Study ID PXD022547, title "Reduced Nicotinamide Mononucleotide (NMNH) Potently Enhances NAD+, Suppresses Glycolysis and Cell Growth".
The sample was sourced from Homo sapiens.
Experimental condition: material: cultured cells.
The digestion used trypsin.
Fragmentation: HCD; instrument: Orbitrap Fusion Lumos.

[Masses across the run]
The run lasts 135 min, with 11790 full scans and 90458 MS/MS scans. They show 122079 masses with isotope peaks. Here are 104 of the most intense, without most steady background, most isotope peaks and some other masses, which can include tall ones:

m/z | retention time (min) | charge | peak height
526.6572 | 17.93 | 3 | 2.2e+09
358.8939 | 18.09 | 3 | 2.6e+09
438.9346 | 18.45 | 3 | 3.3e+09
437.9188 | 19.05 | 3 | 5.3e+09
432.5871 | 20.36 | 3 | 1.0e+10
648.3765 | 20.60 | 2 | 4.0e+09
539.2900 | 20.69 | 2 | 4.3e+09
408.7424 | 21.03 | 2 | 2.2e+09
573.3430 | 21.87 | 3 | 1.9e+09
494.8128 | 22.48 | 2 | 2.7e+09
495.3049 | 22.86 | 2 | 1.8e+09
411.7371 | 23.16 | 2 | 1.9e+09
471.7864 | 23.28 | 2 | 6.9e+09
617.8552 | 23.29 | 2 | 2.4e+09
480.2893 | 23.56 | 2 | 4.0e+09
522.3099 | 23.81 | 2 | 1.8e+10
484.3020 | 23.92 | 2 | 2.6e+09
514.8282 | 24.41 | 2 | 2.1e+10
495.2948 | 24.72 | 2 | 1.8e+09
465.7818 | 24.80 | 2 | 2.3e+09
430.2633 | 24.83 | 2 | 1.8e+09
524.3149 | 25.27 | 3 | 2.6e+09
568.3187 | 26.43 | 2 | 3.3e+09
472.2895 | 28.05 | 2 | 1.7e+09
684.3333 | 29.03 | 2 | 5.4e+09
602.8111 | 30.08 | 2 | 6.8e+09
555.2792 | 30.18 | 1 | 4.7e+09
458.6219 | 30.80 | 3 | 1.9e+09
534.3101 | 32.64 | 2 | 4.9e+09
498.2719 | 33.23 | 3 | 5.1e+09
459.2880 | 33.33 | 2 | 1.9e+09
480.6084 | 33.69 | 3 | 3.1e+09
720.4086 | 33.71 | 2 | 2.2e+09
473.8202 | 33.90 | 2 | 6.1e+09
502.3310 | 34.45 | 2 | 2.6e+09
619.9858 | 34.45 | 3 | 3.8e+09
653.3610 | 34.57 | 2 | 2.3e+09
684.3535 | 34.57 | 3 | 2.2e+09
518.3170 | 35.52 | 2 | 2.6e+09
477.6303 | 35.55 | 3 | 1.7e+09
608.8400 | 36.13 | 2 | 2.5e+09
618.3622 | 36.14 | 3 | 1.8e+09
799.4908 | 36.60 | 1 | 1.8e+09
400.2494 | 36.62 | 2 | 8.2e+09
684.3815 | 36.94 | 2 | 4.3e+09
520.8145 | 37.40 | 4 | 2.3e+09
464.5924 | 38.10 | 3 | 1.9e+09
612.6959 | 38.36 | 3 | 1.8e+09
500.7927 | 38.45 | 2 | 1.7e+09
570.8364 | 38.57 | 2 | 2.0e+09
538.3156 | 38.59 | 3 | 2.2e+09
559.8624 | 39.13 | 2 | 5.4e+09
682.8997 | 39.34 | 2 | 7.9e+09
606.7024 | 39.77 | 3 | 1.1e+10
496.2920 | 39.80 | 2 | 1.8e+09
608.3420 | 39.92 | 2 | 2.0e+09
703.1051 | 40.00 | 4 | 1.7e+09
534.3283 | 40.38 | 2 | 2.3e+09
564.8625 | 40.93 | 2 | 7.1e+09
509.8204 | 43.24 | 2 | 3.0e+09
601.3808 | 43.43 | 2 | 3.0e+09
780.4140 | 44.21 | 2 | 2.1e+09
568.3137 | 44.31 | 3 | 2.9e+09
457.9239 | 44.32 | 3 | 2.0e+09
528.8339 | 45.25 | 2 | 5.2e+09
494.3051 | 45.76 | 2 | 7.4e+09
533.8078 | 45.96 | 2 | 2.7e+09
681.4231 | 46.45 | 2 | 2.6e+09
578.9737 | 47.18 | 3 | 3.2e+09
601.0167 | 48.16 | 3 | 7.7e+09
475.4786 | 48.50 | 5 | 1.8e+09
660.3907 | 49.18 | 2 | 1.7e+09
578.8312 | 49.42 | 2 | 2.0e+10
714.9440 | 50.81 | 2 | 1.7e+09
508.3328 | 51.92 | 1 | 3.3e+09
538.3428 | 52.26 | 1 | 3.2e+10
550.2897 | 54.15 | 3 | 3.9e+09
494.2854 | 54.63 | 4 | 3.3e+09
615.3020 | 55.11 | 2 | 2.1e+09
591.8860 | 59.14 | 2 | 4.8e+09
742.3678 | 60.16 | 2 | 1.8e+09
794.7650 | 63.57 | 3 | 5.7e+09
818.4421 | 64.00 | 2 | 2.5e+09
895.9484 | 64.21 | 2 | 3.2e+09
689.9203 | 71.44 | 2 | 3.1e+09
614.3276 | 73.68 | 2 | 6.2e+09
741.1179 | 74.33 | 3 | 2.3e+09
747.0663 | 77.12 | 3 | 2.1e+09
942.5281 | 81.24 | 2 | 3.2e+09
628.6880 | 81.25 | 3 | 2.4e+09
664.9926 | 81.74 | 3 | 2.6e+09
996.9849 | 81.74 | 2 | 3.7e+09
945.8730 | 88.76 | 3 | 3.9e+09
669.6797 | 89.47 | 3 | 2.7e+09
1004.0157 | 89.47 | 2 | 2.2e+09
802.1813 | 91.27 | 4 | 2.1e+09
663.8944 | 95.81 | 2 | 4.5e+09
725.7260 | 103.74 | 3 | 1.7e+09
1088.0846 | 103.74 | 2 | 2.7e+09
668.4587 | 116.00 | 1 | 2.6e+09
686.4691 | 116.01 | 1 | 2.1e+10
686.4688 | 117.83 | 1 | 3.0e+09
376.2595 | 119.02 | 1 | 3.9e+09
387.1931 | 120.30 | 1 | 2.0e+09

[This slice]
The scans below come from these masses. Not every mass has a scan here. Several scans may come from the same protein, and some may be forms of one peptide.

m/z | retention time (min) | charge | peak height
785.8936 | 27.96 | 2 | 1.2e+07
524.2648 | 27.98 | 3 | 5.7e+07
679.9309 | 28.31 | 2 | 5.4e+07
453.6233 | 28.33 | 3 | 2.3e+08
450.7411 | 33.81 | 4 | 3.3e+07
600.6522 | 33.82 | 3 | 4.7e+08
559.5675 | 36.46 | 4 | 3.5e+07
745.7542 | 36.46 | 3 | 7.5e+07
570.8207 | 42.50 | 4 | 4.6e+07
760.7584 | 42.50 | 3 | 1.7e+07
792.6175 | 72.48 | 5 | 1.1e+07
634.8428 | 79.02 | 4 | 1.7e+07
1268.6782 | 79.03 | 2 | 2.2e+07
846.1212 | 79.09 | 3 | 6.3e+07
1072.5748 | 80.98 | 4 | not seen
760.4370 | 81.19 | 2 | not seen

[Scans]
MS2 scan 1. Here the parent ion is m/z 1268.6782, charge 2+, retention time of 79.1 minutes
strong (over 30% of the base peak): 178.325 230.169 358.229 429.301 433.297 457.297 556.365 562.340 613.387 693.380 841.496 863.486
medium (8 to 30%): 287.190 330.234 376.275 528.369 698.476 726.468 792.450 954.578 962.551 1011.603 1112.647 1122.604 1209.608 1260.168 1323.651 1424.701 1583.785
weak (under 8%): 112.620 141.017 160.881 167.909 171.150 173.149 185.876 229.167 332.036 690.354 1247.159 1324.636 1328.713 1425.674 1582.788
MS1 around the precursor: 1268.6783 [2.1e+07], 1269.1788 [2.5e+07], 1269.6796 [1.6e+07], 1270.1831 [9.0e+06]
Sequences that fit:
1) [+229.1629]-GAVVGIDLGTTNSC[+57.0215]VAVMEGK[+229.1629] (almost certain)
Peak labels: whole tag = 230.17 | b1 = 287.19 | a2 = 330.23 | b2 = 358.23 | y1 = 376.28 | a3 = 429.30 | y2 = 433.30 | b3 = 457.30 | a4 = 528.37 | b4 = 556.37 | y3 = 562.34 | b5 = 613.39 | y4 = 693.38 | a6 = 698.48 | b6 = 726.47 | y5 = 792.45 | b7 = 841.50 | y6 = 863.49 | b8 = 954.58 | y7 = 962.55 | b9 = 1011.60 | b10 = 1112.65 | y9 = 1209.61 | precursor-NH3^2+ = 1260.17 | y10 = 1323.65 | y11 = 1424.70 | y13 = 1582.79 | y13 13C = 1583.79

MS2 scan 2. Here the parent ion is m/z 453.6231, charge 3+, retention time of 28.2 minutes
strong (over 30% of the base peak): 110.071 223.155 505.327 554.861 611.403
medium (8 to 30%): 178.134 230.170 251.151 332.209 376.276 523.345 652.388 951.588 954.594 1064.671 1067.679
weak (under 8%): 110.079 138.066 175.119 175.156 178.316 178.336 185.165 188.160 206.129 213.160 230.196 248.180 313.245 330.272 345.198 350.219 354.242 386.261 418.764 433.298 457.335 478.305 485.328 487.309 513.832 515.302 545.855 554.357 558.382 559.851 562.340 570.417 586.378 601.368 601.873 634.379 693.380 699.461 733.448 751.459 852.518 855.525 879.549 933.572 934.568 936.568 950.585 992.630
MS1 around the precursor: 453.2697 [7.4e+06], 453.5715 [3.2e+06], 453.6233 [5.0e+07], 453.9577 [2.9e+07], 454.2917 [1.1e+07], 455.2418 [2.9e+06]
Sequences that fit:
1) HIVK[+229.1629]EFK[+229.1629] (almost certain)
Peak labels: immonium H = 110.07 | int IV-CO = 185.17 | int IV = 213.16 | a2 = 223.16 | whole tag = 230.17 | b2 = 251.15 | b3-H2O = 332.21 | b3 = 350.22 | b4^2+ = 354.24 | y1 = 376.28 | b5^2+ = 418.76 | int VK[+229.1629] = 457.34 | int K[+229.1629]E = 487.31 | y4^2+ = 505.33 | y2 = 523.35 | y5-H2O^2+ = 545.86 | y5^2+ = 554.86 | int IVK[+229.1629] = 570.42 | int VK[+229.1629]E = 586.38 | y6^2+ = 611.40 | y3-H2O = 634.38 | y3 = 652.39 | int IVK[+229.1629]E = 699.46 | int VK[+229.1629]EF = 733.45

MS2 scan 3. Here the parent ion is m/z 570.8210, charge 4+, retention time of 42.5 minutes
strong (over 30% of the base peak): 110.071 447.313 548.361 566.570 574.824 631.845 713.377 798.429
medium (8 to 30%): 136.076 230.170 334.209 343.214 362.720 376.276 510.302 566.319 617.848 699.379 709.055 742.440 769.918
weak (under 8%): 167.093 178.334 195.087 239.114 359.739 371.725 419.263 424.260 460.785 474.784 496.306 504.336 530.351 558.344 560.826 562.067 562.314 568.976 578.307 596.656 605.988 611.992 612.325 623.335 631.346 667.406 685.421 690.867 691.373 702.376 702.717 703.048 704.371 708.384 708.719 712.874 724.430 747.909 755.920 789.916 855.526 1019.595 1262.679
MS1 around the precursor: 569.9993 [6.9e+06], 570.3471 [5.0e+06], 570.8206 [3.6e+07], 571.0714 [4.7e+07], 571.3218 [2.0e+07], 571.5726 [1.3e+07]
Sequences that fit:
1) [+229.1629]-MK[+229.1629]ETAENYLGHTAK[+229.1629] (almost certain)
Peak labels: immonium H = 110.07 | immonium Y = 136.08 | int GH-CO = 167.09 | int GH = 195.09 | whole tag = 230.17 | int HT = 239.11 | y4-H2O^2+ = 334.21 | y4^2+ = 343.21 | b2^2+ = 359.74 | y5-H2O^2+ = 362.72 | y5^2+ = 371.73 | y1 = 376.28 | y6-H2O^2+ = 419.26 | b3^2+ = 424.26 | y2 = 447.31 | b4^2+ = 474.78 | b5^2+ = 510.30 | y3-H2O = 530.35 | y3 = 548.36 | precursor-H2O^4+ = 566.32 | precursor-NH3^4+ = 566.57 | b6^2+ = 574.82 | b11^3+ = 578.31 | b12^3+ = 611.99 | b12^3+ 13C = 612.33 | b7-NH3^2+ = 623.34 | y9^2+ = 631.35 | b7^2+ = 631.85 | y4-H2O = 667.41 | y4 = 685.42 | b8-H2O^2+ = 704.37 | y11-H2O^2+ = 708.38 | b8^2+ = 713.38 | y5-H2O = 724.43 | y5 = 742.44 | b9^2+ = 769.92 | b10-NH3^2+ = 789.92 | b10^2+ = 798.43 | y6 = 855.53 | b5 = 1019.60 | b7 = 1262.68

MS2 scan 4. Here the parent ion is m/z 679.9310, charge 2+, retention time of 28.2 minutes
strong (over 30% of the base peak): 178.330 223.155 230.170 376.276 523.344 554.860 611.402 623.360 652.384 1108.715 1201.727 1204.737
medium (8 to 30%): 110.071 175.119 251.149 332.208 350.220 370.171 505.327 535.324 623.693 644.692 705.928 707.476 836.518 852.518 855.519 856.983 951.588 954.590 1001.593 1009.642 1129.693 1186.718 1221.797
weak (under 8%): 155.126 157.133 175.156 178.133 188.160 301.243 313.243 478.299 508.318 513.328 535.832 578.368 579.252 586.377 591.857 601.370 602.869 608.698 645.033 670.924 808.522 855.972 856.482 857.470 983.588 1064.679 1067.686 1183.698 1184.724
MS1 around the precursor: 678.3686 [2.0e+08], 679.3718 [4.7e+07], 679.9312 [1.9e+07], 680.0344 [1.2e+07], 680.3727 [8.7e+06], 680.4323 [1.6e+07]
The same neutral mass as scan 2, in a different charge state and at about the same time. The peaks in common include that scan's b2, b3, y1, y2, y3, y4^2+, y5^2+ and y6^2+.
Sequences that fit:
1) HIVK[+229.1629]EFK[+229.1629] (almost certain)
Peak labels: immonium H = 110.07 | a2 = 223.16 | whole tag = 230.17 | b2 = 251.15 | b3-H2O = 332.21 | b3 = 350.22 | y1 = 376.28 | y4^2+ = 505.33 | y2 = 523.34 | y5^2+ = 554.86 | int VK[+229.1629]E = 586.38 | y6^2+ = 611.40 | y3 = 652.38 | precursor-H2O^2+ = 670.92 | b4 = 707.48 | a5 = 808.52 | b5 = 836.52 | b6 = 983.59 | y4 = 1009.64 | y5 = 1108.72 | y6 = 1221.80

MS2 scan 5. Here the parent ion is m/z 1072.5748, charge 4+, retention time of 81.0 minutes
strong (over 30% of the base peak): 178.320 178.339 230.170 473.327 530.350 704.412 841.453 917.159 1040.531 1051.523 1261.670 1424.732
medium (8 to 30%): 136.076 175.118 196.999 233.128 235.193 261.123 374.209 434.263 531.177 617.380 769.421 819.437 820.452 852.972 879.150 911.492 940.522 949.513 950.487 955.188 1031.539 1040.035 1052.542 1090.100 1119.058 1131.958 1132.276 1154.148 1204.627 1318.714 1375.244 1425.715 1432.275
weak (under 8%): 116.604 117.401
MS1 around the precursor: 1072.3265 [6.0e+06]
Sequences that fit:
1) [+229.1629]-EAAEK[+229.1629]AK[+229.1629]C[+57.0215]ELSSSVQTDINLPYLTMDSSGPK[+229.1629] isolated at M+1 (highly likely)
Peak labels: immonium Y = 136.08 | whole tag = 230.17 | int PY-CO = 233.13 | int PY = 261.12 | int LPY = 374.21 | y2 = 473.33 | y3 = 530.35 | y4 = 617.38 | y5 = 704.41 | y12^2+ = 769.42 | y6 = 819.44 | b17^3+ = 841.45 | b9^2+ = 852.97 | b18^3+ = 879.15 | b19^3+ = 917.16 | y7 = 950.49 | b13-NH3^2+ = 1031.54 | y8 = 1051.52 | b17^2+ = 1261.67 | b19^2+ = 1375.24 | y11 = 1424.73

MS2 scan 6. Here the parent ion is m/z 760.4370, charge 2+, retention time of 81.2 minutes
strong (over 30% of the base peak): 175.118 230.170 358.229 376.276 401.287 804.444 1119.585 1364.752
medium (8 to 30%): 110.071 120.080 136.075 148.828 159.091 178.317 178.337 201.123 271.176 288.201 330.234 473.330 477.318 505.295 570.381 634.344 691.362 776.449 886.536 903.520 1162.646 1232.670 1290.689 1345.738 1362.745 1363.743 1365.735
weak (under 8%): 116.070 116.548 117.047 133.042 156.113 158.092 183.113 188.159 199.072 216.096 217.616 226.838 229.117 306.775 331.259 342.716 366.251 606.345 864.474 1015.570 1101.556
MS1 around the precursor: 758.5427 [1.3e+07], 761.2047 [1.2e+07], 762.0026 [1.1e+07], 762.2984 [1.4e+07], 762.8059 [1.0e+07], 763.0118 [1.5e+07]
Sequences that fit:
1) [+229.1629]-QFEGIVTDLIR (almost certain)
Peak labels: immonium F = 120.08 | y1-NH3 = 158.09 | y1 = 175.12 | int VT-H2O = 183.11 | int VT = 201.12 | int DL = 229.12 | whole tag = 230.17 | y2-NH3 = 271.18 | y2 = 288.20 | a1 = 330.23 | b1 = 358.23 | y3 = 401.29 | b2 = 505.30 | a3 = 606.35 | b3 = 634.34 | b4 = 691.36 | a5 = 776.45 | b5 = 804.44 | y8 = 886.54 | b6 = 903.52 | y9 = 1015.57 | b8 = 1119.59 | y10 = 1162.65 | b9 = 1232.67 | b10 = 1345.74

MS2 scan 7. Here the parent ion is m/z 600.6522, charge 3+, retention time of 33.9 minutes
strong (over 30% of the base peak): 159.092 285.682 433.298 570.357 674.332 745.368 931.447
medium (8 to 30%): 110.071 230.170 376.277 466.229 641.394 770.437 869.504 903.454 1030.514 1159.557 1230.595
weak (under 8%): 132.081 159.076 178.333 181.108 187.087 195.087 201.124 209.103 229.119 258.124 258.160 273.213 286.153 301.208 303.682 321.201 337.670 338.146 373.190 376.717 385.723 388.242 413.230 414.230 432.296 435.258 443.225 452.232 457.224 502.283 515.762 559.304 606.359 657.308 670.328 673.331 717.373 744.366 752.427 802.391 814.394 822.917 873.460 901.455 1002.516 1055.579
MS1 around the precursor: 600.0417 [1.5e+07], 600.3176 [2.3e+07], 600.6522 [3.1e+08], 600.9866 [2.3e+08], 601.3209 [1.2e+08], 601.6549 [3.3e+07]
Sequences that fit:
1) [+229.1629]-ASNGDAWVEAHGK[+229.1629] (almost certain)
Peak labels: immonium H = 110.07 | immonium W = 159.09 | int AH-CO = 181.11 | int HG = 195.09 | int VE-CO = 201.12 | int AH = 209.10 | int VE = 229.12 | whole tag = 230.17 | int AW = 258.12 | int WV-CO = 258.16 | a1 = 273.21 | y3^2+ = 285.68 | int WV = 286.15 | b1 = 301.21 | y4^2+ = 321.20 | int EAH = 338.15 | y1 = 376.28 | y5-H2O^2+ = 376.72 | y5^2+ = 385.72 | b2 = 388.24 | y2 = 433.30 | y6^2+ = 435.26 | b3 = 502.28 | b4 = 559.30 | y3 = 570.36 | y4 = 641.39 | b5-NH3 = 657.31 | b5 = 674.33 | a6 = 717.37 | b6 = 745.37 | y5-H2O = 752.43 | y5 = 770.44 | y6 = 869.50 | a7 = 903.45 | b7 = 931.45 | a8 = 1002.52 | b8 = 1030.51 | y7 = 1055.58 | b9 = 1159.56 | b10 = 1230.60

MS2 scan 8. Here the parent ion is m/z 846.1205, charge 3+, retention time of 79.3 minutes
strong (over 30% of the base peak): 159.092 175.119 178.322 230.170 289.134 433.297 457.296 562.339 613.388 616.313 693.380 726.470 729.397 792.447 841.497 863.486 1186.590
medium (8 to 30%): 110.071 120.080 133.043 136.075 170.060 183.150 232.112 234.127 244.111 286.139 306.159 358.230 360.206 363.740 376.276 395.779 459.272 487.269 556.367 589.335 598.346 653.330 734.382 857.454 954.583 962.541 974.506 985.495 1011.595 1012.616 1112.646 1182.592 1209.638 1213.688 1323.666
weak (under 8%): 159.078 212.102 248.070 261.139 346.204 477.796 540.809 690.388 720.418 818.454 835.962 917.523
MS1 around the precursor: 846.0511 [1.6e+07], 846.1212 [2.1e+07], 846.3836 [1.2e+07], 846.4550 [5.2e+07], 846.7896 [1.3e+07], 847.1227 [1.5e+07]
The same neutral mass as scan 1, in a different charge state and at about the same time. Shared peaks include scan 1's b10, y1, y2, y3, y4, y5, y6 and y10.
Sequences that fit:
1) [+229.1629]-GAVVGIDLGTTNSC[+57.0215]VAVMEGK[+229.1629] (almost certain)
Peak labels: immonium C(cam) = 133.04 | whole tag = 230.17 | int SC[+57.0215] = 248.07 | int GID = 286.14 | b2 = 358.23 | y1 = 376.28 | y2 = 433.30 | b3 = 457.30 | b4 = 556.37 | y3 = 562.34 | b5 = 613.39 | y10-H2O^2+ = 653.33 | y4 = 693.38 | b6 = 726.47 | y5 = 792.45 | b7 = 841.50 | y6 = 863.49 | b8 = 954.58 | b9 = 1011.60 | b10 = 1112.65 | b11 = 1213.69 | y10 = 1323.67

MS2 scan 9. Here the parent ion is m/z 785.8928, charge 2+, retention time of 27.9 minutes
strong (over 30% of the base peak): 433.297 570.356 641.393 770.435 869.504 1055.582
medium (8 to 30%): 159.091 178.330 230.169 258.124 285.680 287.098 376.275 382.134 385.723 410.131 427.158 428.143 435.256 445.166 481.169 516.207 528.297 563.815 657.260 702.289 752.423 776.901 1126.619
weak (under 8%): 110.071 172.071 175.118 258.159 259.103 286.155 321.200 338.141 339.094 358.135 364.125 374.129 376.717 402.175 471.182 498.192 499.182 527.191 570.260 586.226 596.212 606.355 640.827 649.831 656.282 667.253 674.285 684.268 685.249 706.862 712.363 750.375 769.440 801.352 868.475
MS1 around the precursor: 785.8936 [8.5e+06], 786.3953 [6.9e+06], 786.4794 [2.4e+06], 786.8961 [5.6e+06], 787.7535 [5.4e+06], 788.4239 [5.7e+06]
Against scan 7, the neutral mass is about 229.16 Da lighter. Shared peaks include that scan's y1, y2, y3, y4, y5, y6, y6^2+ and y7. Moved by the same mass: scan 7's b5 to 445.17, b6 to 516.21, b7 to 702.29, b8 to 801.35.
Sequences that fit:
1) ASNGDAWVEAHGK[+229.1629] (almost certain)
Peak labels: immonium H = 110.07 | immonium W = 159.09 | int NG = 172.07 | whole tag = 230.17 | int AW = 258.12 | int WV-CO = 258.16 | int SNG = 259.10 | int WV = 286.16 | int NGD = 287.10 | int NGDA = 358.14 | int SNGD = 374.13 | y1 = 376.28 | b5-H2O = 427.16 | b5-NH3 = 428.14 | y2 = 433.30 | y6^2+ = 435.26 | b5 = 445.17 | b6-H2O = 498.19 | b6-NH3 = 499.18 | b6 = 516.21 | y7^2+ = 528.30 | y8^2+ = 563.82 | y3 = 570.36 | y10-H2O^2+ = 640.83 | y4 = 641.39 | a7 = 674.29 | b7-H2O = 684.27 | b7 = 702.29 | y11^2+ = 706.86 | y12^2+ = 750.38 | y5-H2O = 752.42 | y5 = 770.44 | b8 = 801.35 | y6 = 869.50 | y7 = 1055.58 | y8 = 1126.62

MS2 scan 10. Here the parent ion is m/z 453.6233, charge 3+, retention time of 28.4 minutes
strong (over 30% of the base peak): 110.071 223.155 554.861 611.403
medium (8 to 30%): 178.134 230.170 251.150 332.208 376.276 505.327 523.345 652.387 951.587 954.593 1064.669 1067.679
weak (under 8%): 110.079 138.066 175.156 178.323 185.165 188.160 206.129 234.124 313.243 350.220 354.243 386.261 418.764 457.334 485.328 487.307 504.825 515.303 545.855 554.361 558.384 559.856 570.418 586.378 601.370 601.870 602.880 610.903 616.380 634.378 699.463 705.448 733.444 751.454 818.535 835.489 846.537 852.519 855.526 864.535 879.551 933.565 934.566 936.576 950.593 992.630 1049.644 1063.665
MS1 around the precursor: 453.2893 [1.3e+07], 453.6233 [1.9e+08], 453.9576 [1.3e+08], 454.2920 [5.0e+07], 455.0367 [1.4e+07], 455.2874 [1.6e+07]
The same precursor as scan 2 and at about the same time. The peaks in common include scan 2's b4^2+, b5^2+, y1, y2, y3, y4^2+, y5^2+ and y6^2+.
Sequences that fit:
1) HIVK[+229.1629]EFK[+229.1629] (almost certain)
Peak labels: immonium H = 110.07 | a2 = 223.16 | whole tag = 230.17 | b2 = 251.15 | b3-H2O = 332.21 | b3 = 350.22 | b4^2+ = 354.24 | y1 = 376.28 | b5^2+ = 418.76 | int VK[+229.1629] = 457.33 | int K[+229.1629]E = 487.31 | y4^2+ = 505.33 | y2 = 523.35 | y5-H2O^2+ = 545.86 | y5^2+ = 554.86 | int IVK[+229.1629] = 570.42 | int VK[+229.1629]E = 586.38 | y6^2+ = 611.40 | y3-H2O = 634.38 | y3 = 652.39 | int IVK[+229.1629]E = 699.46 | int VK[+229.1629]EF = 733.44

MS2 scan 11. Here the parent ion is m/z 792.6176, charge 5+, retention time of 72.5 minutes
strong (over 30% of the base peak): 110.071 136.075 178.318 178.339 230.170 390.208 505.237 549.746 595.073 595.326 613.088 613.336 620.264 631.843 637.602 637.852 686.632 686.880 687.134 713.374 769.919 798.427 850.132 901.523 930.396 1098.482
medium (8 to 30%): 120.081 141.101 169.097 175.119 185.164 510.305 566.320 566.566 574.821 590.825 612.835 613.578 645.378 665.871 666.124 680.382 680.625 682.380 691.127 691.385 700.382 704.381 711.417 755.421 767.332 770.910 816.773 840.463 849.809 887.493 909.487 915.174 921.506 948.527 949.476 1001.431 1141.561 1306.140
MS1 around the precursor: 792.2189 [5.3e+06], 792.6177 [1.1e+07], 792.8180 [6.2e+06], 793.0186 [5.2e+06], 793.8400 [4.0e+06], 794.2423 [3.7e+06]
Sequences that fit:
1) [+229.1629]-MK[+229.1629]ETAENYLGHTAK[+229.1629]NAVITVPAYFN[+0.9840]DSQR isolated at M+2 (highly likely)
Peak labels: immonium H = 110.07 | immonium F = 120.08 | immonium Y = 136.08 | y1 = 175.12 | whole tag = 230.17 | y3 = 390.21 | y4 = 505.24 | b5^2+ = 510.31 | y9^2+ = 549.75 | b6^2+ = 574.82 | y5 = 620.26 | b7^2+ = 631.84 | b8^2+ = 713.37 | y6 = 767.33 | b9^2+ = 769.92 | b10^2+ = 798.43 | y7 = 930.40 | y8 = 1001.43 | y9 = 1098.48

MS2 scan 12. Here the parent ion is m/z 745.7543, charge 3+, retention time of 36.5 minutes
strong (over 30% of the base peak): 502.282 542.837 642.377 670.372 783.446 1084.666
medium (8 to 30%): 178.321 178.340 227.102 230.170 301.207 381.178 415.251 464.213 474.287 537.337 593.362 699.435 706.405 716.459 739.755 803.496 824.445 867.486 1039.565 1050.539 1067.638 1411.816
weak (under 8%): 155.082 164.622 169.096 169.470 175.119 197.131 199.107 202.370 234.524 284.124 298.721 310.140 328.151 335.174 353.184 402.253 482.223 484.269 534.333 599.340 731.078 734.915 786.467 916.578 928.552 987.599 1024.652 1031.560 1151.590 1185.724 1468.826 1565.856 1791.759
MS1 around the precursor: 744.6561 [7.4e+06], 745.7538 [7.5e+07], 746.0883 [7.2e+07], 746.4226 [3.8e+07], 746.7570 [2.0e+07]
Sequences that fit:
1) [+229.1629]-AGGSPAPGPETPAISPSK[+229.1629]R (almost certain)
Peak labels: int PG = 155.08 | int PA = 169.10 | y1 = 175.12 | int TP = 199.11 | int PE = 227.10 | whole tag = 230.17 | int GPE = 284.12 | b1 = 301.21 | int PET-H2O = 310.14 | int PET = 328.15 | int SPAP = 353.18 | int PGPE = 381.18 | y5^2+ = 402.25 | b3 = 415.25 | a4 = 474.29 | int PGPET = 482.22 | b4-H2O = 484.27 | b4 = 502.28 | y8^2+ = 542.84 | y9^2+ = 593.36 | b5 = 599.34 | a6 = 642.38 | b6 = 670.37 | y4-NH3 = 699.44 | y11^2+ = 706.41 | y4 = 716.46 | y12^2+ = 734.92 | precursor-H2O^3+ = 739.76 | y13^2+ = 783.45 | y5-NH3 = 786.47 | y5 = 803.50 | b8 = 824.45 | y15^2+ = 867.49 | y6 = 916.58 | b10 = 1050.54 | y8-NH3 = 1067.64 | y8 = 1084.67 | b11 = 1151.59 | y9 = 1185.72 | y11 = 1411.82 | y12 = 1468.83

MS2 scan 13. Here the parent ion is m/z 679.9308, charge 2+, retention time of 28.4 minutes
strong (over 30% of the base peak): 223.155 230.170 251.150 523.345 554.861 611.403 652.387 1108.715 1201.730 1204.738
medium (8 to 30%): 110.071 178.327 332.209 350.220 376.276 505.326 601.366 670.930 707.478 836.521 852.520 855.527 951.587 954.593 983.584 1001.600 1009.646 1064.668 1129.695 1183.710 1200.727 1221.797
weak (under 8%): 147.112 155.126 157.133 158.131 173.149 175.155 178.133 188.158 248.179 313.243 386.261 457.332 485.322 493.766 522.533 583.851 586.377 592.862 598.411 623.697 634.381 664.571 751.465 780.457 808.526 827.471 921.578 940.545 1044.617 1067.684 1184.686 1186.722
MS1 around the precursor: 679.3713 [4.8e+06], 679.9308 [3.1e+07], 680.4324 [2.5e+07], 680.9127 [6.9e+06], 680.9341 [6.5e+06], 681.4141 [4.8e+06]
Same precursor as scan 4 and at about the same time. Shared peaks include that scan's y2, y3, y4, y4^2+, y5, y5^2+, y6 and y6^2+.
Sequences that fit:
1) HIVK[+229.1629]EFK[+229.1629] (almost certain)
Peak labels: immonium H = 110.07 | a2 = 223.16 | whole tag = 230.17 | b2 = 251.15 | b3-H2O = 332.21 | b3 = 350.22 | y1 = 376.28 | int VK[+229.1629] = 457.33 | y4^2+ = 505.33 | y2 = 523.35 | y5^2+ = 554.86 | int VK[+229.1629]E = 586.38 | y6^2+ = 611.40 | y3-H2O = 634.38 | y3 = 652.39 | precursor-H2O^2+ = 670.93 | b4 = 707.48 | a5 = 808.53 | b5 = 836.52 | b6 = 983.58 | y4 = 1009.65 | y5 = 1108.72 | y6 = 1221.80

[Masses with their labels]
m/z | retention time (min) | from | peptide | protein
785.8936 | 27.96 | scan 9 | ASNGDAWVEAHGK[+229.1629] | HSPA9
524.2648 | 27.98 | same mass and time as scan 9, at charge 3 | ASNGDAWVEAHGK[+229.1629] | HSPA9
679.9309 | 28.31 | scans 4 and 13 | HIVK[+229.1629]EFK[+229.1629] | HSPA9
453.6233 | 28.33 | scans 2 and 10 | HIVK[+229.1629]EFK[+229.1629] | HSPA9
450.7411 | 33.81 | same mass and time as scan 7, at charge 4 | [+229.1629]-ASNGDAWVEAHGK[+229.1629] | HSPA9
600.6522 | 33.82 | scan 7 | [+229.1629]-ASNGDAWVEAHGK[+229.1629] | HSPA9
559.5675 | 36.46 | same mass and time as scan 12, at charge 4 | [+229.1629]-AGGSPAPGPETPAISPSK[+229.1629]R | DUT
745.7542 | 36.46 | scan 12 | [+229.1629]-AGGSPAPGPETPAISPSK[+229.1629]R | DUT
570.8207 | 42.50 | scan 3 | [+229.1629]-MK[+229.1629]ETAENYLGHTAK[+229.1629] | HSPA9
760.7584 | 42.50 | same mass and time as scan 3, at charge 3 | [+229.1629]-MK[+229.1629]ETAENYLGHTAK[+229.1629] | HSPA9
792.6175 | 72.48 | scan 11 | [+229.1629]-MK[+229.1629]ETAENYLGHTAK[+229.1629]NAVITVPAYFN[+0.9840]DSQR isolated at M+2 | HSPA9
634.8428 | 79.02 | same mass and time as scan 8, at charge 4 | [+229.1629]-GAVVGIDLGTTNSC[+57.0215]VAVMEGK[+229.1629] | HSPA9
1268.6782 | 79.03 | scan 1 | [+229.1629]-GAVVGIDLGTTNSC[+57.0215]VAVMEGK[+229.1629] | HSPA9
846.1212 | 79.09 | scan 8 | [+229.1629]-GAVVGIDLGTTNSC[+57.0215]VAVMEGK[+229.1629] | HSPA9
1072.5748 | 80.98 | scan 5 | [+229.1629]-EAAEK[+229.1629]AK[+229.1629]C[+57.0215]ELSSSVQTDINLPYLTMDSSGPK[+229.1629] isolated at M+1 | HSPA9
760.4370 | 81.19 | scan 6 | [+229.1629]-QFEGIVTDLIR | HSPA9

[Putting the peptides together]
- Scans 1, 2, 3, 4, 5, 6, 7, 8, 9, 10, 11 and 13: 7 peptides of Stress-70 protein, mitochondrial (HSPA9, P38646). These scans cover residues 53-73, 147-159, 174-202, 285-291, 310-340 and 350-360 of its 679 residues.